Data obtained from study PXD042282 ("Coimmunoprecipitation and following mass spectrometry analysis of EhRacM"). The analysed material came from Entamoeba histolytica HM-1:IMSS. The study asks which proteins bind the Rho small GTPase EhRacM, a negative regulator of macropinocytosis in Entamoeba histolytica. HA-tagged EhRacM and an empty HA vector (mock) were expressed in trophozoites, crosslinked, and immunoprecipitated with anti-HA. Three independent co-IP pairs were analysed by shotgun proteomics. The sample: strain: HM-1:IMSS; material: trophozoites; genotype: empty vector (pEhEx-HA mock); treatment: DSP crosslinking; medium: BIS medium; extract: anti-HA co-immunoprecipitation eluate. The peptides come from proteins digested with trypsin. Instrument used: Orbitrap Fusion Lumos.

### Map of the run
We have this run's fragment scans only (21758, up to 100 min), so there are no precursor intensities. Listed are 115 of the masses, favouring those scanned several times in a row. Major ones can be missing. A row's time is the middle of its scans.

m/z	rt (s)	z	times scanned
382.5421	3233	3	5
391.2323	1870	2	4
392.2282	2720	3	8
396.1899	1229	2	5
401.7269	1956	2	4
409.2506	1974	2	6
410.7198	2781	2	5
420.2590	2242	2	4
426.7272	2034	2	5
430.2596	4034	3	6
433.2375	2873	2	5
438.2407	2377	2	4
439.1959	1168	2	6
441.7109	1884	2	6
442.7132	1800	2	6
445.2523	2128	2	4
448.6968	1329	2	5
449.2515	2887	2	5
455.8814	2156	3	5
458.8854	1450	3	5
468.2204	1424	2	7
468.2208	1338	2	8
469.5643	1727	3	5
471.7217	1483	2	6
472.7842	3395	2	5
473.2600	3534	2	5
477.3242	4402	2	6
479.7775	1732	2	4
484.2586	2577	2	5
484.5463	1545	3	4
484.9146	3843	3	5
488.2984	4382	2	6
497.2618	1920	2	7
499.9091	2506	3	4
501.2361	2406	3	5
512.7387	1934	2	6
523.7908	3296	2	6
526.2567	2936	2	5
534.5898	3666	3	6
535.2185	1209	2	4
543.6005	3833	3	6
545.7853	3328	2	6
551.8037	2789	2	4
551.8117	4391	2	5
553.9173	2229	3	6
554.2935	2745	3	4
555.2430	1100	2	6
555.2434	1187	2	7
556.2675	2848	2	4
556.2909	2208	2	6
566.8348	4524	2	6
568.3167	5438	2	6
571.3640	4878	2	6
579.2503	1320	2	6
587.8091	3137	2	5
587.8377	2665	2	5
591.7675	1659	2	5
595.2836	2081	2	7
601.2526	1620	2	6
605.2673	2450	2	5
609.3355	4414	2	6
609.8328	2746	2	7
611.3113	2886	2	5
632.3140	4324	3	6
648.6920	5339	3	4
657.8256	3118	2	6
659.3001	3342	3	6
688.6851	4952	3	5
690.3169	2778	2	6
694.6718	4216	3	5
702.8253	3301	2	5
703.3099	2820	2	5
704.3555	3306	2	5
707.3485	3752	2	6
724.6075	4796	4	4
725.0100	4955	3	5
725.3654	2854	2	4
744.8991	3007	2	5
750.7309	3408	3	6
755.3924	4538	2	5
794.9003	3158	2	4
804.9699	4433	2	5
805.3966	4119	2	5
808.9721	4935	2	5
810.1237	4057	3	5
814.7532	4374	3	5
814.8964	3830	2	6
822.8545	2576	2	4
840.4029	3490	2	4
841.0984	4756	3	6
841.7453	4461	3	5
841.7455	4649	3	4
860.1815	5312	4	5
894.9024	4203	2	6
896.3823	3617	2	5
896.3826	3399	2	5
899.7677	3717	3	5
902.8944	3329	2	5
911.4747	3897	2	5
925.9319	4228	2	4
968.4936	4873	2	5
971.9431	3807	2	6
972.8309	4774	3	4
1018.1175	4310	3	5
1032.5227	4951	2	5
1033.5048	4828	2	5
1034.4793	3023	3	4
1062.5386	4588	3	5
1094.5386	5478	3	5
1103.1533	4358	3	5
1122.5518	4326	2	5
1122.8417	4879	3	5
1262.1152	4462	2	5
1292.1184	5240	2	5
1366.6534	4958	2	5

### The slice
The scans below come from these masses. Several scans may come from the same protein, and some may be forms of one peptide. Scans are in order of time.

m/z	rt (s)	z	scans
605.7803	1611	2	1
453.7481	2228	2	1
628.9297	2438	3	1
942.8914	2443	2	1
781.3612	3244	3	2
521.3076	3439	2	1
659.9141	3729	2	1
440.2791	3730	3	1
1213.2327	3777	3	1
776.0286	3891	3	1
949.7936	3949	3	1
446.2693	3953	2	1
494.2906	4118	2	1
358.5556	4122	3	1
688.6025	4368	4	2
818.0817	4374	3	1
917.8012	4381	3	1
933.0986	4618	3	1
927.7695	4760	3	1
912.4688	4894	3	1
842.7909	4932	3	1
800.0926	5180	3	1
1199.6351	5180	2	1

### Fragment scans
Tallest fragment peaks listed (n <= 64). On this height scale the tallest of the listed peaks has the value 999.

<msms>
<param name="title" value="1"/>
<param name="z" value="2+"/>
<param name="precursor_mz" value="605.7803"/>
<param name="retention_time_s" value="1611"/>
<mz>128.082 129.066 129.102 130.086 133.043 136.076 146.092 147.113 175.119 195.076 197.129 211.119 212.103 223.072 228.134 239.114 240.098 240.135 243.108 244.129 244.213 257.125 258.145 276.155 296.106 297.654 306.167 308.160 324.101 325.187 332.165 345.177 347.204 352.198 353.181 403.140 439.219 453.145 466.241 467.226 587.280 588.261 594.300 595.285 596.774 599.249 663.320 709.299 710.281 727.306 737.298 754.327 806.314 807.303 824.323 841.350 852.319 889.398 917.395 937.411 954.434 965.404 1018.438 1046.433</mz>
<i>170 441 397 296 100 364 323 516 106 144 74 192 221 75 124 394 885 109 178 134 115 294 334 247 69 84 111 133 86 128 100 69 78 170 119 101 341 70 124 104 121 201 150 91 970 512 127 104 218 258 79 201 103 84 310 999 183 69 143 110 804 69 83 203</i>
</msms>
Fragment matches: y1 +K (147.113), y2 +E (276.155), y3 +Y (439.219), y4 +C(cam) (599.249), y5 +Q (727.306), y6 +N (841.350), y7 +I (954.434), b2 +QQ (257.125), y1-H2O (129.102), y1-NH3 (130.086), y2-H2O (258.145), y5-H2O (709.299), y5-NH3 (710.281), y6-NH3 (824.323), y7-NH3 (937.411), b2-H2O (239.114), b2-NH3 (240.098), b3-H2O (352.198), b3-NH3 (353.181), b4-H2O (466.241), b4-NH3 (467.226), b5-H2O (594.300), b5-NH3 (595.285), b6-H2O (754.327), b7-H2O (917.395), b8-H2O (1046.433), parent-H2O++ (596.774), IN internal (228.134), NQ internal (243.108), C(cam)Y-CO internal (296.106), C(cam)Y internal (324.101), NQC(cam) internal (403.140), C(cam)YE internal (453.145), Imm-C(cam) (133.043), Imm-Y (136.076)
What it could be:
#1 QQINQC(cam)YEK, 0.99
From: Dynamin-like protein (EHI_052740, C4M3R5)

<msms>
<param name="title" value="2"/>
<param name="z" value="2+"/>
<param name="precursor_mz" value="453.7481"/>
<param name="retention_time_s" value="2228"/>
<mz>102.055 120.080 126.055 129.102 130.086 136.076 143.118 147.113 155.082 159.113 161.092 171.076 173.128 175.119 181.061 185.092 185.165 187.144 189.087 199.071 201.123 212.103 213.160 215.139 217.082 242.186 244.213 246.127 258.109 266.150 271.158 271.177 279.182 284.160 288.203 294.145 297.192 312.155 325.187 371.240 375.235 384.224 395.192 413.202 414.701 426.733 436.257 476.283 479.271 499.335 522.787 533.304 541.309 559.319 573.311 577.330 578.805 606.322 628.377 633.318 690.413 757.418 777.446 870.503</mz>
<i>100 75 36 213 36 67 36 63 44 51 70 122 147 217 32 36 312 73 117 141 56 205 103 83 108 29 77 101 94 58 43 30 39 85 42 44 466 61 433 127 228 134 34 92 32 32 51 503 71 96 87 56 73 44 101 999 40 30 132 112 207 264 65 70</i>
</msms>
Fragment matches: y1 +R (175.119), y2 +I (288.203), y3 +S (375.235), y4 +T (476.283), y5 +T (577.330), y6 +I (690.413), y7 +S (777.446), b2 +ES (217.082), y2-NH3 (271.177), y5-H2O (559.319), b2-H2O (199.071), b3-H2O (312.155), b4-H2O (413.202), a1 (102.055), a2 (189.087)
What it could be:
#1 ESITTSIR, 0.99
From: Dynamin-like protein (EHI_052740, C4M3R5)
Probably mixed in: VLTSSIEEKPVR/3 at m/z 453.26, with b2 (213.160), y3 (371.240), y4 (499.335), y5 (628.377), y6 (757.418), y7 (870.503)

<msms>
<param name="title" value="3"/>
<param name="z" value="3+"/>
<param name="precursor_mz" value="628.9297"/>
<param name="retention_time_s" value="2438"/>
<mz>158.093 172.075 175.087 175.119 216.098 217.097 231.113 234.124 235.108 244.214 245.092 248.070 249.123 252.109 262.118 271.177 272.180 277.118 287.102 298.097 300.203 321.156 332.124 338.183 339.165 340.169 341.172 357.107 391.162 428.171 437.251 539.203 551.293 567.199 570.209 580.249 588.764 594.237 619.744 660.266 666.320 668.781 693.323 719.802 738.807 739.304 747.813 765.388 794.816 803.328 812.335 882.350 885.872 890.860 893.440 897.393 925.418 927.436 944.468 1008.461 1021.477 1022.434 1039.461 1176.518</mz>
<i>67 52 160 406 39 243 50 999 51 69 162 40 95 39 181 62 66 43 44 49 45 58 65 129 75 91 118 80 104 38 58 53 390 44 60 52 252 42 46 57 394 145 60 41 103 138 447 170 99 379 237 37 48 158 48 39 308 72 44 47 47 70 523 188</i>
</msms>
Fragment matches: y1 +R (175.119), y2 +Y (338.183), y3 +V (437.251), y4 +N (551.293), y5 +D (666.320), y6 +V (765.388), y7 +C(cam) (925.418), y8 +N (1039.461), y9 +H (1176.518), y9++ (588.764), y10++ +C(cam) (668.781), y12++ +GT (747.813), y13++ +E (812.335), y14++ +F (885.872), b2 +NF (262.118), b3 +E (391.162), y1-NH3 (158.093), y2-NH3 (321.156), y8-NH3 (1022.434), y9-NH3++ (580.249), y10-NH3++ (660.266), y12-H2O++ (738.807), y12-NH3++ (739.304), y13-H2O++ (803.328), b2-NH3 (245.092), a2 (234.124), FE-CO internal (249.123), HN internal (252.109), FE internal (277.118), C(cam)H internal (298.097)
What it could be:
#1 NFEGTC(cam)HNC(cam)VDNVYR, 0.99
From: Dynamin-like protein (EHI_052740, C4M3R5)

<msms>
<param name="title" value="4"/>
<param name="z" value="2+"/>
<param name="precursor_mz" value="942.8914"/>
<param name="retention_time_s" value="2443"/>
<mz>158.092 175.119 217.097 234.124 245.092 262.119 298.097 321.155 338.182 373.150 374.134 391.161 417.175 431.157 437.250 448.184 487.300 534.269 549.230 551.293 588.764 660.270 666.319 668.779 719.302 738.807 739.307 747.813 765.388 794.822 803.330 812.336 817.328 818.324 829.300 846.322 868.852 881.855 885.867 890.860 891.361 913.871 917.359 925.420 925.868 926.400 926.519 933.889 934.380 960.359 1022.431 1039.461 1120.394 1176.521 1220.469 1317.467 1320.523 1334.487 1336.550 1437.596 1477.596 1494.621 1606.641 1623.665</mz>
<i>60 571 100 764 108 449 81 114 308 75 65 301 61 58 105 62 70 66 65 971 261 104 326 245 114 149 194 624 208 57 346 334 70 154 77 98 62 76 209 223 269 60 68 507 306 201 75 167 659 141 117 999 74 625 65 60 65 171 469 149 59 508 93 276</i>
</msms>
Same neutral mass as scan 3, at another charge and at about the same time. Recurring here: that scan's y7, y8, y9, y9++, y10++, y12++, y13++ and y14++.
Fragment matches: y1 +R (175.119), y2 +Y (338.182), y3 +V (437.250), y4 +N (551.293), y5 +D (666.319), y6 +V (765.388), y7 +C(cam) (925.420), y8 +N (1039.461), y9 +H (1176.521), y9++ (588.764), y10 +C(cam) (1336.550), y10++ (668.779), y11 +T (1437.596), y11++ (719.302), y12 +G (1494.621), y12++ (747.813), y13 +E (1623.665), y13++ (812.336), y14++ +F (885.867), b2 +NF (262.119), b3 +E (391.161), b4 +G (448.184), b5 +T (549.230), b7 +C(cam)H (846.322), b8 +N (960.359), b9 +C(cam) (1120.394), b11 +VD (1334.487), y1-NH3 (158.092), y2-NH3 (321.155), y4-NH3 (534.269), y8-NH3 (1022.431), y10-NH3++ (660.270), y12-NH3 (1477.596), y12-H2O++ (738.807), y12-NH3++ (739.307), y13-NH3 (1606.641), y13-H2O++ (803.330), b2-NH3 (245.092), b3-H2O (373.150), b3-NH3 (374.134), b4-NH3 (431.157), b7-NH3 (829.300), b11-NH3 (1317.467), a2 (234.124), a7 (818.324), parent-H2O++ (933.889), parent-NH3++ (934.380), C(cam)H internal (298.097)
What it could be:
#1 NFEGTC(cam)HNC(cam)VDNVYR, 0.99
From: Dynamin-like protein (EHI_052740, C4M3R5)

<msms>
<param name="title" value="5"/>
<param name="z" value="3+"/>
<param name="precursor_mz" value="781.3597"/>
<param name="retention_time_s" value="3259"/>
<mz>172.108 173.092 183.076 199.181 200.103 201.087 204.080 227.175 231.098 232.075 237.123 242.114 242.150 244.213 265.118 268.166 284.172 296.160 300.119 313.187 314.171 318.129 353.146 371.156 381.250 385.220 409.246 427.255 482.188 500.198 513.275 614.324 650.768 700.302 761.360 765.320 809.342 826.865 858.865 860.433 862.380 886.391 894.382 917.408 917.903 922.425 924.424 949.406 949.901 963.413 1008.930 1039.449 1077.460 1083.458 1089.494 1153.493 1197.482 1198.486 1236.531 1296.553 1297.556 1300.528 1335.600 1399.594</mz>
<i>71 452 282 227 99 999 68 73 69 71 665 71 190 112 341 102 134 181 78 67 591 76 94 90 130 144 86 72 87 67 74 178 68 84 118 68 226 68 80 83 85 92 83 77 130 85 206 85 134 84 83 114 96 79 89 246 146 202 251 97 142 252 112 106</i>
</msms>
Fragment matches: y2 +HK (284.172), y3 +T (385.220), y4 +Q (513.275), y5 +T (614.324), y6 +M(ox) (761.360), y7 +Y (924.424), y8 +D (1039.449), y9 +N (1153.493), y10 +M(ox) (1300.528), y10++ (650.768), y11 +V (1399.594), y11++ (700.302), y14++ +STE (858.865), y15++ +A (894.382), b2 +EA (201.087), b3 +L (314.171), b4 +I (427.255), y9-CH4SO (1089.494), y10-CH4SO (1236.531), y11-CH4SO (1335.600), y14-CH4SO++ (826.865), y15-CH4SO++ (862.380), y16-H2O++ (949.406), y16-NH3++ (949.901), b2-H2O (183.076), b3-H2O (296.160), b4-H2O (409.246), a2 (173.092), QA-CO internal (172.108), LI-CO internal (199.181), QA internal (200.103), LI internal (227.175), TE internal (231.098), IQ internal (242.150), STE-H2O internal (300.119), IQA internal (313.187), STE internal (318.129)
What it could be:
#1 EALIQASTEVM(ox)NDYM(ox)TQTHK, 0.99
From: Dynamin-like protein (EHI_052740, C4M3R5)
Probably mixed in: TYVDC(cam)LGNDDNFK/2 at m/z 780.83, with b2 (265.118), y7 (809.342), y8 (922.425), y10 (1197.482), y11 (1296.553)

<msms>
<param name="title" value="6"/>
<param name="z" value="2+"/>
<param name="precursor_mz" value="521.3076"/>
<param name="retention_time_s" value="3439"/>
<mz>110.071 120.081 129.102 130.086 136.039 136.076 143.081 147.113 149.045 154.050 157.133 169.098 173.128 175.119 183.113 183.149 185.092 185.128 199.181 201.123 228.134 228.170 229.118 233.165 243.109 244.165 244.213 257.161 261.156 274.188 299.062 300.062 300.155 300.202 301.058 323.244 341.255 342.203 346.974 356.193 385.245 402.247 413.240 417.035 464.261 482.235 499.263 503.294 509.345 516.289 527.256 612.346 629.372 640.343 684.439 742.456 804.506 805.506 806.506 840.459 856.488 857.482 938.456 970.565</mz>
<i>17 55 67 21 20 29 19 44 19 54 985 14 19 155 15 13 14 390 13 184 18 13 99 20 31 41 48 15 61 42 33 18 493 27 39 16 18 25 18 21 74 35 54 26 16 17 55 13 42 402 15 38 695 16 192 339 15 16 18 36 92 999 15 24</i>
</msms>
Fragment matches: y1 +R (175.119), y2 +V (274.188), y3 +Q (402.247), y4 +N (516.289), y5 +I (629.372), y6 +I (742.456), y7 +D (857.482), y8 +L (970.565), b2 +AL (185.128), b3 +D (300.155), b4 +I (413.240), y2-NH3 (257.161), y4-NH3 (499.263), y5-NH3 (612.346), y7-NH3 (840.459), a2 (157.133), a4 (385.245), LD-CO internal (201.123), IN internal (228.134), LD internal (229.118), NQ internal (243.109), LDI internal (342.203), INQ internal (356.193)
What it could be:
#1 ALDIINQVR, 0.99
From: Dynamin-like protein (EHI_052740, C4M3R5)

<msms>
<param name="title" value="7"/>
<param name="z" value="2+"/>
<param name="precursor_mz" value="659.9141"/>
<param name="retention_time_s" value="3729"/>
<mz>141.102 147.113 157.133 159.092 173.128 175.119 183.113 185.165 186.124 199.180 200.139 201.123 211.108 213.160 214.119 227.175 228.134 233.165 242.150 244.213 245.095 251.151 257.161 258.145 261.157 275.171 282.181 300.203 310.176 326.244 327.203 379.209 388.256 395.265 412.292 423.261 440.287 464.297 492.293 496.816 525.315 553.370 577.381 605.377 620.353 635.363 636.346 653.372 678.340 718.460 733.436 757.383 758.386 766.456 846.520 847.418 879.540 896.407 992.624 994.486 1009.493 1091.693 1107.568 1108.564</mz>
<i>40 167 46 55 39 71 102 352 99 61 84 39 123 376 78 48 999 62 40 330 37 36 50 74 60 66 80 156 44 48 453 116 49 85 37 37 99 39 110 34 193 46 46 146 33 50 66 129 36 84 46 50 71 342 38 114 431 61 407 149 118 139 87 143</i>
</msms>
Fragment matches: y1 +K (147.113), y2 +Q (275.171), y3 +I (388.256), y4 +H (525.315), y5 +Q (653.372), y6 +L (766.456), y7 +L (879.540), y8 +L (992.624), y8++ (496.816), y9 +V (1091.693), b2 +LN (228.134), b3 +V (327.203), b4 +L (440.287), b5 +L (553.370), y2-H2O (257.161), y2-NH3 (258.145), y5-NH3 (636.346), b2-NH3 (211.108), b3-NH3 (310.176), b4-NH3 (423.261), a2 (200.139), a4 (412.292), VL-CO internal (185.165), NV-CO internal (186.124), LL-CO internal (199.180), VL internal (213.160), NV internal (214.119), LL internal (227.175), LQ internal (242.150), HI internal (251.151), VLL internal (326.244), LQH internal (379.209), LLQH internal (492.293)
What it could be:
#1 LNVLLLQHIQK, 0.99
From: Dynamin-like protein (EHI_052740, C4M3R5)

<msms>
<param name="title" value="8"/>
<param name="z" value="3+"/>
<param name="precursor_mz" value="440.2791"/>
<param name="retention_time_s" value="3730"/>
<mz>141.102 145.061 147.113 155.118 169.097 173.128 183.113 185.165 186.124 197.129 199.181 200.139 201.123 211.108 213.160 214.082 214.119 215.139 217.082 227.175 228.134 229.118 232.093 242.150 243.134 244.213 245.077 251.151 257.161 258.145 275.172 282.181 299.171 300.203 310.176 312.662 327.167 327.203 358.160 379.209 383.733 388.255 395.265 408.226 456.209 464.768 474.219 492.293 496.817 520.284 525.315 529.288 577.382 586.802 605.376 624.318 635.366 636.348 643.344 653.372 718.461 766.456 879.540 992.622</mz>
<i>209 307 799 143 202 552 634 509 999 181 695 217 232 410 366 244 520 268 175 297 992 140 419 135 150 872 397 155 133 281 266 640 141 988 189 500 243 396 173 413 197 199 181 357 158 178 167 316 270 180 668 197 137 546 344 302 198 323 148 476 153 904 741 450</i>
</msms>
Same neutral mass as scan 7, in a different charge state and at about the same time. Shared peaks include that scan's y2, y3, y4, y5, y6, y7, y8 and y8++.
Fragment matches: y1 +K (147.113), y2 +Q (275.172), y3 +I (388.255), y4 +H (525.315), y5 +Q (653.372), y6 +L (766.456), y6++ (383.733), y7 +L (879.540), y8 +L (992.622), y8++ (496.817), b2 +LN (228.134), b3 +V (327.203), y2-H2O (257.161), y2-NH3 (258.145), y5-NH3 (636.348), b2-NH3 (211.108), b3-NH3 (310.176), a2 (200.139), LQH internal (379.209), LLQH internal (492.293)
What it could be:
#1 LNVLLLQHIQK, 0.99
From: Dynamin-like protein (EHI_052740, C4M3R5)

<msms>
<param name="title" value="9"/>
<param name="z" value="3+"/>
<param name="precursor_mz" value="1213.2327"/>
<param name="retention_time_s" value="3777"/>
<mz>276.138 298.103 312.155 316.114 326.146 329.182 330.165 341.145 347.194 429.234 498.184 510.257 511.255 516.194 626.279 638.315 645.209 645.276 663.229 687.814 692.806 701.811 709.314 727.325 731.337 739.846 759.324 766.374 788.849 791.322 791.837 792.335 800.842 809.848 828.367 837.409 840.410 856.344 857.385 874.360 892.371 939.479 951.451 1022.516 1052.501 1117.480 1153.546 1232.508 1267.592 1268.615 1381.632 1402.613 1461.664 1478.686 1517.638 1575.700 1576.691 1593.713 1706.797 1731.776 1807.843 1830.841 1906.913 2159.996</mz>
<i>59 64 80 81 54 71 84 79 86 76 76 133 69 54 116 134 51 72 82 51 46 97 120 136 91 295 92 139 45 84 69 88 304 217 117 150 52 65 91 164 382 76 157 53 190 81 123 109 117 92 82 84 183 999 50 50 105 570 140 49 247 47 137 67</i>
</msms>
Fragment matches: y3 +EAK (347.194), y4 +Y (510.257), y5 +Q (638.315), y6 +Q (766.374), y7 +A (837.409), y8 +N (951.451), y9 +T (1052.501), y10 +T (1153.546), y11 +N (1267.592), y12 +N (1381.632), y13 +P (1478.686), y13++ (739.846), y14 +D (1593.713), y15 +I (1706.797), y16 +T (1807.843), y17 +V (1906.913), b3 +EAD (316.114), b5 +EA (516.194), b6 +M(ox) (663.229), b7 +K (791.322), b8 +T (892.371), b10 +PQ (1117.480), b11 +D (1232.508), b13 +GI (1402.613), b13++ (701.811), b14 +D (1517.638), b14++ (759.324), b15++ +T (809.848), b16 +I (1731.776), b17 +V (1830.841), b20 +TID (2159.996), y3-H2O (329.182), y3-NH3 (330.165), y13-NH3 (1461.664), y13-NH3++ (731.337), y14-H2O (1575.700), y14-NH3 (1576.691), y14-NH3++ (788.849), b3-H2O (298.103), b5-H2O (498.184), b7-CH4SO (727.325), b8-CH4SO (828.367), b8-H2O (874.360), b13-H2O++ (692.806), b15-H2O++ (800.842), b16-H2O++ (857.385), M(ox)K internal (276.138), PNN internal (326.146), PQD internal (341.145), DTIV internal (429.234), PQDGI internal (511.255), PQDGID internal (626.279)
What it could be:
#1 EADEAM(ox)KTPQDGIDTIVTIDPNNTTNAQQYEAK, 0.99
From: Dynamin-like protein (EHI_052740, C4M3R5)

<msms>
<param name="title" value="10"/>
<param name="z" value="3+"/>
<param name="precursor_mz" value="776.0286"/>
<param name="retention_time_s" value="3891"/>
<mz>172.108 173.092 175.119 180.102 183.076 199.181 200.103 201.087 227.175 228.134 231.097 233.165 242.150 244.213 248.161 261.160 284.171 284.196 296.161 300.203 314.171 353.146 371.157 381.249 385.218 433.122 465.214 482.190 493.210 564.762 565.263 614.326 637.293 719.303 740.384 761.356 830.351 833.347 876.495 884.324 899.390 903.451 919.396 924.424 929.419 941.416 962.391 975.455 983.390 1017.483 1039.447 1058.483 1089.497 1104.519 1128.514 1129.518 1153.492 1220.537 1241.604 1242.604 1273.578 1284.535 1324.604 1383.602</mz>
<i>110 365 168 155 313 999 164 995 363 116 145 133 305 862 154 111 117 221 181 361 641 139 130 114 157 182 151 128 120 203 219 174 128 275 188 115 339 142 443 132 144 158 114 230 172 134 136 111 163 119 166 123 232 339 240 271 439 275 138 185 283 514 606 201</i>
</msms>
Relative to scan 5, this peptide measures about 15.99 Da lighter. Recurring here: scan 5's b3, y2, y3, y5, y6, y7, y8 and y9. Shifted by that mass: that scan's y10 to 1284.535, y11 to 1383.602.
Fragment matches: y2 +HK (284.171), y3 +T (385.218), y5 +TQ (614.326), y6 +M(ox) (761.356), y7 +Y (924.424), y8 +D (1039.447), y9 +N (1153.492), y10 +M (1284.535), y11 +V (1383.602), b2 +EA (201.087), b3 +L (314.171), y8-CH4SO (975.455), y9-CH4SO (1089.497), y10-CH4SO (1220.537), y16-H2O++ (941.416), b2-H2O (183.076), b3-H2O (296.161), a2 (173.092)
What it could be:
#1 EALIQASTEVMNDYM(ox)TQTHK, 0.99
From: Dynamin-like protein (EHI_052740, C4M3R5)

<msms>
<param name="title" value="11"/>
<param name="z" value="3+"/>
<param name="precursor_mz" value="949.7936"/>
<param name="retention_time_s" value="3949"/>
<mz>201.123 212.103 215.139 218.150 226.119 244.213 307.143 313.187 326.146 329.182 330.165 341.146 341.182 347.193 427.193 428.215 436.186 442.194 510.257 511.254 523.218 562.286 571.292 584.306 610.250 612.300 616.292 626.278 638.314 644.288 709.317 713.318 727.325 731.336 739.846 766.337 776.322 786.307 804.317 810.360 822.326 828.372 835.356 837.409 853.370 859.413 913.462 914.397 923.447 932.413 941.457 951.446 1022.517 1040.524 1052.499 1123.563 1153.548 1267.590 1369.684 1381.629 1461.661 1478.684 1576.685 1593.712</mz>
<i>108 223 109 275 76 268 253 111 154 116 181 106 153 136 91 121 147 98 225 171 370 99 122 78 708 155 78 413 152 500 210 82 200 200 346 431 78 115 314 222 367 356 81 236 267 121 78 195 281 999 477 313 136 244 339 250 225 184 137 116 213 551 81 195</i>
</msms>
Compared with scan 9, the neutral mass is about 790.32 Da lighter. Recurring here: that scan's y8, y9, y10, y11, y12, y13, y13++ and y14. Moved by the same mass: that scan's b11 to 442.194 (b4 here), b13 to 612.300 (b6 here), b14 to 727.325 (b7 here), b16 to 941.457 (b9 here), b17 to 1040.524 (b10 here).
Fragment matches: y2 +AK (218.150), y3 +E (347.193), y4 +Y (510.257), y5 +Q (638.314), y7 +AQ (837.409), y8 +N (951.446), y9 +T (1052.499), y10 +T (1153.548), y11 +N (1267.590), y12 +N (1381.629), y13 +P (1478.684), y13++ (739.846), y14 +D (1593.712), b4 (442.194), b6 +GI (612.300), b7 +D (727.325), b8 +T (828.372), b9 +I (941.457), b10 +V (1040.524), b13 +TID (1369.684), y2-NH3 (201.123), y3-H2O (329.182), y3-NH3 (330.165), y13-NH3 (1461.661), y13-NH3++ (731.336), y14-NH3 (1576.685), b7-H2O (709.317), b8-H2O (810.360), b9-H2O (923.447), b10-H2O (1022.517), b11-H2O (1123.563), a6 (584.306), a9 (913.462), PN internal (212.103), TI internal (215.139), PQ internal (226.119), PNN internal (326.146), PQD internal (341.146), PNNT internal (427.193), PQDGI internal (511.254), PQDGID internal (626.278)
What it could be:
#1 TPQDGIDTIVTIDPNNTTNAQQYEAK, 0.99
From: Dynamin-like protein (EHI_052740, C4M3R5)

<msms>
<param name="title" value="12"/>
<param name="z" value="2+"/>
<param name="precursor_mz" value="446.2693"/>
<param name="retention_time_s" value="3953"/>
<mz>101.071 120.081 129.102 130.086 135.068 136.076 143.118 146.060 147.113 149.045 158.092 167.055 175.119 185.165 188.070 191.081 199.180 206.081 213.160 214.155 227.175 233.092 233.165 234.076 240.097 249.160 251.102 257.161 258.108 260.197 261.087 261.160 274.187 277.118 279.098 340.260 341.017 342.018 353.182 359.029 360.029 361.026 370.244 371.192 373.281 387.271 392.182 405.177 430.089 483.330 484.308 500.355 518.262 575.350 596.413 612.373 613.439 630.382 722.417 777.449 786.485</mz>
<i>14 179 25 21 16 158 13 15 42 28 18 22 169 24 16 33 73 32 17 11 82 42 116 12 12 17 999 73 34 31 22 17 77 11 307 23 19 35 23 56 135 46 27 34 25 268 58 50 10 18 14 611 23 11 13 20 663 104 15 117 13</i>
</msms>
Fragment matches: y1 +R (175.119), y2 +V (274.187), y3 +I (387.271), y4 +L (500.355), y5 +L (613.439), b2 +DY (279.098), b3 +L (392.182), y1-NH3 (158.092), y2-NH3 (257.161), y3-NH3 (370.244), y4-NH3 (483.330), y5-NH3 (596.413), b2-H2O (261.087), a2 (251.102), IV-CO internal (185.165), LL-CO internal (199.180), IV internal (213.160), LL internal (227.175), LLI internal (340.260), Imm-Y (136.076)
What it could be:
#1 DYLLIVR, 0.99
From: Dynamin-like protein (EHI_052740, C4M3R5)

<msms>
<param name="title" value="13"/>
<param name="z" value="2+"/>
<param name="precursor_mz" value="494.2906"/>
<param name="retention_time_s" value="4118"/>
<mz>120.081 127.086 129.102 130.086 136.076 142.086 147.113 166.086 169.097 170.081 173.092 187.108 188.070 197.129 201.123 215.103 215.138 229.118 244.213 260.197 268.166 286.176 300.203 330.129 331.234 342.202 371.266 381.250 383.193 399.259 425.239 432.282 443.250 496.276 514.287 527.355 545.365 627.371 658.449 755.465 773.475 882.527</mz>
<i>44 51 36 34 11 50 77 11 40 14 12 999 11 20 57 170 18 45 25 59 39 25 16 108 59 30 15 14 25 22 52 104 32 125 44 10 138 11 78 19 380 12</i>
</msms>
Fragment matches: y1 +K (147.113), y2 +I (260.197), y3 +A (331.234), y4 +T (432.282), y5 +L (545.365), y6 +I (658.449), y7 +D (773.475), b2 +DV (215.103), b3 +D (330.129), y1-H2O (129.102), y1-NH3 (130.086), y5-H2O (527.355), y7-H2O (755.465), a2 (187.108), TA internal (173.092), LT-H2O internal (197.129), DI-CO internal (201.123), LT internal (215.138), DI internal (229.118), LTA-H2O internal (268.166), LTA internal (286.176), DIL internal (342.202), ILTA internal (399.259), DILT internal (443.250)
What it could be:
#1 DVDILTAIK, 0.99
From: Dynamin-like protein (EHI_052740, C4M3R5)

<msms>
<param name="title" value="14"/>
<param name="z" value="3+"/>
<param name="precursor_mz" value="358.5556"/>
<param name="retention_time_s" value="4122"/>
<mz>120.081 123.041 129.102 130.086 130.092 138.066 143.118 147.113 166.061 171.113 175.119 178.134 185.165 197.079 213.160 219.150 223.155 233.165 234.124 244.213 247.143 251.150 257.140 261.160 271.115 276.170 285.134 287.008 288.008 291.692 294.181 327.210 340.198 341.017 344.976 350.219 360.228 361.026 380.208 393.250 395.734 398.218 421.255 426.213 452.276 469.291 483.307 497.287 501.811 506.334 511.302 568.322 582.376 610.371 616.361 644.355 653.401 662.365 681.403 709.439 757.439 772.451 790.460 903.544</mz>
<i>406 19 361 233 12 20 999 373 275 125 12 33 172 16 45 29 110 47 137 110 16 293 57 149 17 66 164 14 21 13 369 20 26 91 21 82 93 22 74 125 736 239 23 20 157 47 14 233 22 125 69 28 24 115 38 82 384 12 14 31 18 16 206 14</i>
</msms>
Fragment matches: y1 +K (147.113), y2 +F (294.181), y3 +V (393.250), y4 +L (506.334), y5 +F (653.401), y6 +H (790.460), y6++ (395.734), y7 +I (903.544), y7++ (452.276), y8++ +V (501.811), b2 +AV (171.113), b4 +IH (421.255), b5 +F (568.322), b6 +L (681.403), y1-H2O (129.102), y1-NH3 (130.086), y2-H2O (276.170), a2 (143.118), VI-CO internal (185.165), VI internal (213.160), VF-CO internal (219.150), IH-CO internal (223.155), FL-CO internal (233.165), VF internal (247.143), IH internal (251.150), HF-CO internal (257.140), FL internal (261.160), HF internal (285.134), VIH internal (350.219), FLV internal (360.228), IHF internal (398.218), VIHF internal (497.287), IHFL internal (511.302), Imm-F (120.081)
What it could be:
#1 AVIHFLVFK, 0.99
From: Dynamin-like protein (EHI_052740, C4M3R5)

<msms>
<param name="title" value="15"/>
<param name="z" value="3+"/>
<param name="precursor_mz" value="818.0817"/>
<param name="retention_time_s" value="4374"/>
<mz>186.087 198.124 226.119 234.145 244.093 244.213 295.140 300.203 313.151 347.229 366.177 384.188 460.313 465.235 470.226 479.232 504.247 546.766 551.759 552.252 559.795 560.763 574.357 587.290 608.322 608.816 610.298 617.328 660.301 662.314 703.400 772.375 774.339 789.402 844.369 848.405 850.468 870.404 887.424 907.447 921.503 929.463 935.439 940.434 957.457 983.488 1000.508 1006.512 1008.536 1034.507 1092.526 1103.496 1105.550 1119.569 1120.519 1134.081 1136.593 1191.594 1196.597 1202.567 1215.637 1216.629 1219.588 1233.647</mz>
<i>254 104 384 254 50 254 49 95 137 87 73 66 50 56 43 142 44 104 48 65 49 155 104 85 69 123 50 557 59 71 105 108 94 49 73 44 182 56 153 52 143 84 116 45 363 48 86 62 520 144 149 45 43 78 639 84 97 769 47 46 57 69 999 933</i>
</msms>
Fragment matches: y2 +SK (234.145), y3 +I (347.229), y4 +L (460.313), y5 +N (574.357), y6 +E (703.400), y7 +F (850.468), y8 +A (921.503), y9 +S (1008.536), y10 +Q (1136.593), y11 +P (1233.647), y11++ (617.328), y20++ (1134.081), b2 +NA (186.087), b6 (587.290), b8 +PC(cam) (844.369), b9 +L (957.457), b9++ (479.232), b10 +Y (1120.519), b10++ (560.763), b11 +V (1219.588), b11++ (610.298), y10-NH3 (1119.569), y10-H2O++ (559.795), y11-H2O (1215.637), y11-NH3 (1216.629), y11-H2O++ (608.322), y11-NH3++ (608.816), b9-NH3 (940.434), b9-H2O++ (470.226), b10-NH3 (1103.496), b10-H2O++ (551.759), b10-NH3++ (552.252), b11-NH3 (1202.567), a9 (929.463), a10 (1092.526), a11 (1191.594), PQ-CO internal (198.124), PQ internal (226.119), EN internal (244.093), PQS-H2O internal (295.140), PQS internal (313.151), PQSA internal (384.188), FENL internal (504.247), PQSAFE internal (660.301)
What it could be:
#1 NASGTRPC(cam)LYVPQSAFENLISK, 0.99
From: Dynamin-like protein (EHI_052740, C4M3R5)

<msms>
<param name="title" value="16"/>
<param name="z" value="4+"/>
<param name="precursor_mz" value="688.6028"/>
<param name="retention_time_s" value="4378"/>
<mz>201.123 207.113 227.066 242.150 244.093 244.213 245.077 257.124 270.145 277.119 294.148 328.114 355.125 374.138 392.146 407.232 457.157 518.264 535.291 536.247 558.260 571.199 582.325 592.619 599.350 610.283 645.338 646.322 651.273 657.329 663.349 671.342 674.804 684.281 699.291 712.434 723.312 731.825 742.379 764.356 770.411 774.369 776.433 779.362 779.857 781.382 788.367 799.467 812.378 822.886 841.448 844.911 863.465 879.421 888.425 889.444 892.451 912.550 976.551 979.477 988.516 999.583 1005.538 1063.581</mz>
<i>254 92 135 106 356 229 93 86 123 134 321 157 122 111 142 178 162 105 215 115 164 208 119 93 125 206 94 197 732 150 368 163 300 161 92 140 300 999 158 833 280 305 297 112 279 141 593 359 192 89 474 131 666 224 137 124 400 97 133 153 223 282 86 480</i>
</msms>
Fragment matches: y2 +M(ox)K (294.148), y3 +I (407.232), y4 +Q (535.291), y5 +Q (663.349), y6 +L (776.433), y7 +S (863.465), y8 +L (976.551), y9 +S (1063.581), b4 (536.247), b5 +D (651.273), b6 +I (764.356), b7 +K (892.451), b10++ +PDD (610.283), b11++ +E (674.804), b12++ +N (731.825), b13++ +L (788.367), b14++ +L (844.911), b15++ +S (888.425), b15+++ (592.619), y2-NH3 (277.119), y4-NH3 (518.264), y5-CH4SO (599.350), y5-NH3 (646.322), y6-CH4SO (712.434), y7-CH4SO (799.467), y8-CH4SO (912.550), y9-CH4SO (999.583), b12-NH3++ (723.312), b13-H2O++ (779.362), b13-NH3++ (779.857), b15-H2O++ (879.421), b17-H2O++ (979.477), LS internal (201.123), ED-H2O internal (227.066), LQ internal (242.150), EN internal (244.093), ED internal (245.077), QQ internal (257.124), PDD internal (328.114), PDDE internal (457.157), PDDEN internal (571.199), PDDENL internal (684.281)
What it could be:
#1 SRYEDIKPDDENLLSLSLQQIM(ox)K, 0.99
From: Dynamin-like protein (EHI_052740, C4M3R5)

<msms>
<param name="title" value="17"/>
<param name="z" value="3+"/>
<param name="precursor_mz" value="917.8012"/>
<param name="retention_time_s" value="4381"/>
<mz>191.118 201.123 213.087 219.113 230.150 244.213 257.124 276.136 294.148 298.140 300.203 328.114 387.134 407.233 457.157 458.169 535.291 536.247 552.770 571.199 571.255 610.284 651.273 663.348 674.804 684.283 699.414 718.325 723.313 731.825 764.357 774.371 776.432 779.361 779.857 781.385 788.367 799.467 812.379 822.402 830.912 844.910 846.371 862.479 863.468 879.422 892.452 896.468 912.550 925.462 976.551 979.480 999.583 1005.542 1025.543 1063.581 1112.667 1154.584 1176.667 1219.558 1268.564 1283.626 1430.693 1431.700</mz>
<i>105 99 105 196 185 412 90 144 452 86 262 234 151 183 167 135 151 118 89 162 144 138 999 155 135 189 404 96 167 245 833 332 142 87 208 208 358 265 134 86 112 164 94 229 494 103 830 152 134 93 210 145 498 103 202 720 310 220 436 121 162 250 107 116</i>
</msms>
The same neutral mass as scan 16, at another charge and at about the same time. The peaks in common include that scan's y2, y3, y4, y5, y6, y7, y8 and y9.
Fragment matches: y2 +M(ox)K (294.148), y3 +I (407.233), y4 +Q (535.291), y5 +Q (663.348), y6 +L (776.432), y7 +S (863.468), y8 +L (976.551), y9 +S (1063.581), y10 +L (1176.667), b4 (536.247), b5 +D (651.273), b6 +I (764.357), b7 +K (892.452), b9++ +PD (552.770), b10 +D (1219.558), b10++ (610.284), b11++ +E (674.804), b12++ +N (731.825), b13++ +L (788.367), b14++ +L (844.910), y2-CH4SO (230.150), y2-H2O (276.136), y7-CH4SO (799.467), y8-CH4SO (912.550), y9-CH4SO (999.583), y10-CH4SO (1112.667), b12-NH3++ (723.313), b13-H2O++ (779.361), b13-NH3++ (779.857), b15-H2O++ (879.422), b17-H2O++ (979.480), parent-CH4SO+++ (896.468), LS internal (201.123), PD internal (213.087), QQ internal (257.124), PDD internal (328.114), PDDE internal (457.157), PDDEN internal (571.199), PDDENL internal (684.283)
What it could be:
#1 SRYEDIKPDDENLLSLSLQQIM(ox)K, 0.99
From: Dynamin-like protein (EHI_052740, C4M3R5)

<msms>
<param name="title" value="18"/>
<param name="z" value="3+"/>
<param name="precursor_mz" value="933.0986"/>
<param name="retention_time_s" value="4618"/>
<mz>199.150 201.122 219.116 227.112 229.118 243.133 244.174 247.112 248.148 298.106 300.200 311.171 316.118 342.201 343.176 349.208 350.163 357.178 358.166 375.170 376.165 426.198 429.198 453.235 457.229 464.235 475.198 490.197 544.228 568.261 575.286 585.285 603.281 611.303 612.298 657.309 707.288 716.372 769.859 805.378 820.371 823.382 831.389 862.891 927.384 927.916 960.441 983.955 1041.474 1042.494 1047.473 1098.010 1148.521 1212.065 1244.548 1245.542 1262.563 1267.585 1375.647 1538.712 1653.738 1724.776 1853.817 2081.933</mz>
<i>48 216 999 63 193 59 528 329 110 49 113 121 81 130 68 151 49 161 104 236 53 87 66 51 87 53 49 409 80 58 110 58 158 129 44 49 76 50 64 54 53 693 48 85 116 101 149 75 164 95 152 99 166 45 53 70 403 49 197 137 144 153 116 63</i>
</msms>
Fragment matches: y3 +TTK (349.208), y4 +D (464.235), y5 +F (611.303), y7 +PD (823.382), y8 +H (960.441), y9 +S (1047.473), y10 +T (1148.521), y11 +N (1262.563), y12 +I (1375.647), y13 +Y (1538.712), y13++ (769.859), y14 +D (1653.738), y15 +A (1724.776), y15++ (862.891), y16 +E (1853.817), y17++ +I (983.955), y18 +D (2081.933), y18++ (1041.474), y19++ +I (1098.010), y21++ +DL (1212.065), b2 +M(ox)V (247.112), b3 +Q (375.170), b4 +D (490.197), b5 +L (603.281), b7 +ID (831.389), y7-H2O (805.378), y11-H2O (1244.548), y11-NH3 (1245.542), y22-NH3++ (1267.585), b3-CH4SO (311.171), b4-CH4SO (426.198), a2 (219.116), a5 (575.286), DL-CO internal (201.122), DL internal (229.118), IE internal (243.133), DLI internal (342.201), QDL internal (357.178), DIEA internal (429.198), DLID internal (457.229)
What it could be:
#1 M(ox)VQDLIDIEADYINTSHPDFDTTK, 0.99
From: Dynamin-like protein (EHI_052740, C4M3R5)

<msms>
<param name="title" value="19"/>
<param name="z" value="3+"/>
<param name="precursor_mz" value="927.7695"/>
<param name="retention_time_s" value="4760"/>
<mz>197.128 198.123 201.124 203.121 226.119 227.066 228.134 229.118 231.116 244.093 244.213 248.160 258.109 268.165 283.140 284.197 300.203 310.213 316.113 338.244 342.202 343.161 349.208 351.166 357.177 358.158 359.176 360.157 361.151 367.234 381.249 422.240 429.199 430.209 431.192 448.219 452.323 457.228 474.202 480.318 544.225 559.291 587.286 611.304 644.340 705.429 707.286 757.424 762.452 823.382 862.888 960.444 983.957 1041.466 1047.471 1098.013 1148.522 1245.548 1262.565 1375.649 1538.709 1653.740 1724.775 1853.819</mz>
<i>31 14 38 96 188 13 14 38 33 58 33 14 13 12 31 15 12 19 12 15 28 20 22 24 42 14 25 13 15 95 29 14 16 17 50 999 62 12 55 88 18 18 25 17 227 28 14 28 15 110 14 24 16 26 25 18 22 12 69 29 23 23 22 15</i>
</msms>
Against scan 18, this peptide measures about 15.99 Da lighter. Shared peaks include scan 18's y13, y14, y15, y15++, y16, y17++, y18++ and y19++. Moved by the same mass: that scan's b3 to 359.176, b4 to 474.202, b5 to 587.286.
Fragment matches: y2 +TK (248.160), y3 +T (349.208), y5 +FD (611.304), y7 +PD (823.382), y8 +H (960.444), y9 +S (1047.471), y10 +T (1148.522), y11 +N (1262.565), y12 +I (1375.649), y13 +Y (1538.709), y14 +D (1653.740), y15 +A (1724.775), y15++ (862.888), y16 +E (1853.819), y17++ +I (983.957), y18++ +D (1041.466), y19++ +I (1098.013), b2 +MV (231.116), b3 +Q (359.176), b4 +D (474.202), b5 +L (587.286), y11-NH3 (1245.548), a2 (203.121), a5 (559.291), EAD internal (316.113), DLI internal (342.202), VQD internal (343.161), QDL internal (357.177), DIE internal (358.158), PDF internal (360.157), DIEA internal (429.199), DLID internal (457.228)
What it could be:
#1 MVQDLIDIEADYINTSHPDFDTTK, 0.99
From: Dynamin-like protein (EHI_052740, C4M3R5)

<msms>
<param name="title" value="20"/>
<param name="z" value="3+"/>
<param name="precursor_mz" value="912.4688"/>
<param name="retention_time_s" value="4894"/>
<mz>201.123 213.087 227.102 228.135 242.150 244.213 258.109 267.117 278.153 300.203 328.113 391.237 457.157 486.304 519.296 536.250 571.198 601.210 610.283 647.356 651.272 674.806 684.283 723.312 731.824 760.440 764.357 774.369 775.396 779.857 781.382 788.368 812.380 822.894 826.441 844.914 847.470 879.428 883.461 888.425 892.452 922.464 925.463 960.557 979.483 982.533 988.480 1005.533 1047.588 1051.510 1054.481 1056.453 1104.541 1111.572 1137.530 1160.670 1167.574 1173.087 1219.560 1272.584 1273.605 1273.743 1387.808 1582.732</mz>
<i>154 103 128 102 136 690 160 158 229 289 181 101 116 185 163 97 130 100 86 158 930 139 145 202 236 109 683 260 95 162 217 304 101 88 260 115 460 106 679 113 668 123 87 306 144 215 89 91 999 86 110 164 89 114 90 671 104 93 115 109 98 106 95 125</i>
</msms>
Against scan 17, the neutral mass is about 16.00 Da lighter. The peaks in common include scan 17's b6, b7, b10, b10++, b11++, b12++, b13++ and b14++. Shifted by that mass: scan 17's y2 to 278.153, y3 to 391.237, y4 to 519.296, y5 to 647.356, y6 to 760.440.
Fragment matches: y2 +MK (278.153), y3 +I (391.237), y4 +Q (519.296), y5 +Q (647.356), y6 +L (760.440), y7 +S (847.470), y8 +L (960.557), y9 +S (1047.588), y10 +L (1160.670), y12 +NL (1387.808), y22+++ (883.461), b4 (536.250), b5 +D (651.272), b6 +I (764.357), b7 +K (892.452), b9 +PD (1104.541), b10 +D (1219.560), b10++ (610.283), b11++ +E (674.806), b12++ +N (731.824), b13++ +L (788.368), b14++ +L (844.914), b15++ +S (888.425), b17++ +LS (988.480), b20++ +LQQ (1173.087), b12-NH3++ (723.312), b13-NH3++ (779.857), b15-H2O++ (879.428), b17-H2O++ (979.483), LS internal (201.123), PD internal (213.087), NL internal (228.135), LQ internal (242.150), PDD internal (328.113), PDDE internal (457.157), PDDEN internal (571.198), PDDENL internal (684.283)
What it could be:
#1 SRYEDIKPDDENLLSLSLQQIMK, 0.99
From: Dynamin-like protein (EHI_052740, C4M3R5)
Probably mixed in: DAAIAAGAPENC(cam)IQWIEFGGIEASNK/3 at m/z 911.44, with b3 (258.109), y8 (775.396), y9 (922.464), y10 (1051.510)

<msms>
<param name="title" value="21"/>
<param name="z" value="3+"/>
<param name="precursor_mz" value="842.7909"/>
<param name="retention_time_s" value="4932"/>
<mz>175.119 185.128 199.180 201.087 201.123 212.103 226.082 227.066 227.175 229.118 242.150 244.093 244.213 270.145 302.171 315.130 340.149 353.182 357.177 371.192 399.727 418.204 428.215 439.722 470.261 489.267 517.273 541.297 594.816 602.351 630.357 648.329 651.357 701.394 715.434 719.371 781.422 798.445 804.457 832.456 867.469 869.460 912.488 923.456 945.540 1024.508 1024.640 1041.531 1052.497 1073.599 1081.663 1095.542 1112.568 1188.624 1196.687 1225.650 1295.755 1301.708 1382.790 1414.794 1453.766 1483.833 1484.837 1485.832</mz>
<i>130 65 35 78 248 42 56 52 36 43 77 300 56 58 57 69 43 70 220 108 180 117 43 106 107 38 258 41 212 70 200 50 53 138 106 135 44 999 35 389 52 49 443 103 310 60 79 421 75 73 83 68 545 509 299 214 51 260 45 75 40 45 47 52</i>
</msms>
Fragment matches: y1 +R (175.119), y3 +NE (418.204), y4 +V (517.273), y5 +I (630.357), y6 +A (701.394), y7 +P (798.445), y7++ (399.727), y8 +N (912.488), y9 +E (1041.531), y10 +A (1112.568), y11 +L (1225.650), y13 +DL (1453.766), b5 (648.329), b6 +A (719.371), b7 +L (832.456), b8 +L (945.540), b9 +Q (1073.599), b10 +D (1188.624), b10++ (594.816), b11 +L (1301.708), b11++ (651.357), b12 +L (1414.794), b13 +A (1485.832), y7-NH3 (781.422), y9-NH3 (1024.508), y10-NH3 (1095.542), a7 (804.457), AL internal (185.128), LL-CO internal (199.180), EA internal (201.087), DL-CO internal (201.123), NP internal (212.103), NE-H2O internal (226.082), LL internal (227.175), DL internal (229.118), LQ internal (242.150), NE internal (244.093), NEA internal (315.130), LQD internal (357.177), NEAL internal (428.215), LLQD internal (470.261)
What it could be:
#1 KLYNEALLQDLLAENPAIVNER, 0.99
From: Dynamin-like protein (EHI_052740, C4M3R5)

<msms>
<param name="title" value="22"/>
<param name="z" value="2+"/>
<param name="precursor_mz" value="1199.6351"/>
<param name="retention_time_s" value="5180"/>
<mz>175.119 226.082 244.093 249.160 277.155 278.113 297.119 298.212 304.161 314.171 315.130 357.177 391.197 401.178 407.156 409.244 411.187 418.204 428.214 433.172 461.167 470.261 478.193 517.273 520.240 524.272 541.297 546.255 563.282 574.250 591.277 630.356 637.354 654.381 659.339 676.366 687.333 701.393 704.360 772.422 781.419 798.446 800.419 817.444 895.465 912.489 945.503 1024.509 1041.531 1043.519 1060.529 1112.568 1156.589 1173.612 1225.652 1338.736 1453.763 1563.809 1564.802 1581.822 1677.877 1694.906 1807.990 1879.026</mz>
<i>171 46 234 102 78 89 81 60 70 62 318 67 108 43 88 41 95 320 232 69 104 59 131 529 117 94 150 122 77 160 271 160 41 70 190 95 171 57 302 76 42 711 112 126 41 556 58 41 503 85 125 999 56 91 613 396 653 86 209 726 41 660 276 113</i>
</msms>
Relative to scan 21, this peptide measures about 128.10 Da lighter. Recurring here: scan 21's y5, y6, y7, y8, y9, y10, y11 and y13. Shifted by that mass: scan 21's b5 to 520.240 (b4 here), b6 to 591.277 (b5 here), b7 to 704.360 (b6 here), b8 to 817.444 (b7 here), b9 to 945.503 (b8 here).
Fragment matches: y1 +R (175.119), y2 +E (304.161), y3 +N (418.204), y4 +V (517.273), y5 +I (630.356), y6 +A (701.393), y7 +P (798.446), y8 +N (912.489), y9 +E (1041.531), y10 +A (1112.568), y11 +L (1225.652), y12 +L (1338.736), y13 +D (1453.763), y14 +Q (1581.822), y15 +L (1694.906), y16 +L (1807.990), y17 +A (1879.026), b2 +LY (277.155), b3 +N (391.197), b4 +E (520.240), b5 +A (591.277), b6 +L (704.360), b7 +L (817.444), b8 +Q (945.503), b9 +D (1060.529), b10 +L (1173.612), y3-NH3 (401.178), y7-NH3 (781.419), y8-NH3 (895.465), y9-NH3 (1024.509), y14-H2O (1563.809), y14-NH3 (1564.802), y15-NH3 (1677.877), b5-NH3 (574.250), b6-NH3 (687.333), b7-NH3 (800.419), b10-NH3 (1156.589), a2 (249.160), a5 (563.282), a6 (676.366), NE-H2O internal (226.082), NE internal (244.093), YN internal (278.113), NEA-H2O internal (297.119), ALL internal (298.212), EAL internal (314.171), NEA internal (315.130), LQD internal (357.177), YNE internal (407.156), NEAL internal (428.214), LLQD internal (470.261), YNEA internal (478.193)
What it could be:
#1 LYNEALLQDLLAENPAIVNER, 0.99
From: Dynamin-like protein (EHI_052740, C4M3R5)

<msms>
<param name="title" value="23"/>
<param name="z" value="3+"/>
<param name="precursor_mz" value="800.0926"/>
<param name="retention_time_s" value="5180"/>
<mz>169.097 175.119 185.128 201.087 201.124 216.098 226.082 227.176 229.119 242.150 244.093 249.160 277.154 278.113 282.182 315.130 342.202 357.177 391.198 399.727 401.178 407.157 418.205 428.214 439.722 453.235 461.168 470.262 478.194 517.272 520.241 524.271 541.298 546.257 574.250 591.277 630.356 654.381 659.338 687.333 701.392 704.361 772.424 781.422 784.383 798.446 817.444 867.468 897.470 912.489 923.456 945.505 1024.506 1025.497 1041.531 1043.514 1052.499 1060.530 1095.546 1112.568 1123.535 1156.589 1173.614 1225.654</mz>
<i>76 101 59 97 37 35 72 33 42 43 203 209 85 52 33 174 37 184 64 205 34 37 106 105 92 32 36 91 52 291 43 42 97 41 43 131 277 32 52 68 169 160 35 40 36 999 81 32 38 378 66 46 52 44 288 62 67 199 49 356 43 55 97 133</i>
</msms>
Same neutral mass as scan 22, in a different charge state and at about the same time. Shared peaks include scan 22's y4, y5, y6, y7, y8, y9, y10 and y11.
Fragment matches: y1 +R (175.119), y3 +NE (418.205), y4 +V (517.272), y5 +I (630.356), y6 +A (701.392), y7 +P (798.446), y7++ (399.727), y8 +N (912.489), y9 +E (1041.531), y10 +A (1112.568), y11 +L (1225.654), b2 +LY (277.154), b3 +N (391.198), b4 +E (520.241), b5 +A (591.277), b6 +L (704.361), b7 +L (817.444), b8 +Q (945.505), b9 +D (1060.530), b10 +L (1173.614), y3-NH3 (401.178), y7-NH3 (781.422), y9-NH3 (1024.506), y10-NH3 (1095.546), b5-NH3 (574.250), b6-NH3 (687.333), b10-NH3 (1156.589), a2 (249.160), PA internal (169.097), AL internal (185.128), EA internal (201.087), DL-CO internal (201.124), NE-CO internal (216.098), NE-H2O internal (226.082), LL internal (227.176), DL internal (229.119), LQ internal (242.150), NE internal (244.093), YN internal (278.113), PAI internal (282.182), NEA internal (315.130), DLL internal (342.202), LQD internal (357.177), YNE internal (407.157), NEAL internal (428.214), LLQD internal (470.262), YNEA internal (478.194)
What it could be:
#1 LYNEALLQDLLAENPAIVNER, 0.99
From: Dynamin-like protein (EHI_052740, C4M3R5)

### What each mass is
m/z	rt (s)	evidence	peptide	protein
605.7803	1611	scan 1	QQINQC(cam)YEK	Dynamin-like protein (C4M3R5)
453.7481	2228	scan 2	ESITTSIR	Dynamin-like protein (C4M3R5)
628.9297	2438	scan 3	NFEGTC(cam)HNC(cam)VDNVYR	Dynamin-like protein (C4M3R5)
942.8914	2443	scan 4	NFEGTC(cam)HNC(cam)VDNVYR	Dynamin-like protein (C4M3R5)
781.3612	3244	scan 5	EALIQASTEVM(ox)NDYM(ox)TQTHK	Dynamin-like protein (C4M3R5)
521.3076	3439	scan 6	ALDIINQVR	Dynamin-like protein (C4M3R5)
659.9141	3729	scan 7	LNVLLLQHIQK	Dynamin-like protein (C4M3R5)
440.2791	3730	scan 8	LNVLLLQHIQK	Dynamin-like protein (C4M3R5)
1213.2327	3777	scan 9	EADEAM(ox)KTPQDGIDTIVTIDPNNTTNAQQYEAK	Dynamin-like protein (C4M3R5)
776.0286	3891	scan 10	EALIQASTEVMNDYM(ox)TQTHK	Dynamin-like protein (C4M3R5)
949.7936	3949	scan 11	TPQDGIDTIVTIDPNNTTNAQQYEAK	Dynamin-like protein (C4M3R5)
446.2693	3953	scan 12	DYLLIVR	Dynamin-like protein (C4M3R5)
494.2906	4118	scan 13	DVDILTAIK	Dynamin-like protein (C4M3R5)
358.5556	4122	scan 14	AVIHFLVFK	Dynamin-like protein (C4M3R5)
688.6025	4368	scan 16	SRYEDIKPDDENLLSLSLQQIM(ox)K	Dynamin-like protein (C4M3R5)
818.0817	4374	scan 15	NASGTRPC(cam)LYVPQSAFENLISK	Dynamin-like protein (C4M3R5)
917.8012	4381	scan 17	SRYEDIKPDDENLLSLSLQQIM(ox)K	Dynamin-like protein (C4M3R5)
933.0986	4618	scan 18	M(ox)VQDLIDIEADYINTSHPDFDTTK	Dynamin-like protein (C4M3R5)
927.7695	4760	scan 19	MVQDLIDIEADYINTSHPDFDTTK	Dynamin-like protein (C4M3R5)
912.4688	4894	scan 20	SRYEDIKPDDENLLSLSLQQIMK	Dynamin-like protein (C4M3R5)
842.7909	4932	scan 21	KLYNEALLQDLLAENPAIVNER	Dynamin-like protein (C4M3R5)
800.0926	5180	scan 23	LYNEALLQDLLAENPAIVNER	Dynamin-like protein (C4M3R5)
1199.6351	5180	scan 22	LYNEALLQDLLAENPAIVNER	Dynamin-like protein (C4M3R5)

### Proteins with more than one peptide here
- Scans 1, 2, 3, 4, 5, 6, 7, 8, 9, 10, 11, 12, 13, 14, 15, 16, 17, 18, 19, 20, 21, 22 and 23: 16 peptides of Dynamin-like protein (EHI_052740, C4M3R5). These scans cover residues 277-287, 294-302, 305-327, 377-407, 411-425, 447-490, 494-526, 553-560, 581-587, 597-605, 617-638 and 651-659 of its 663 residues.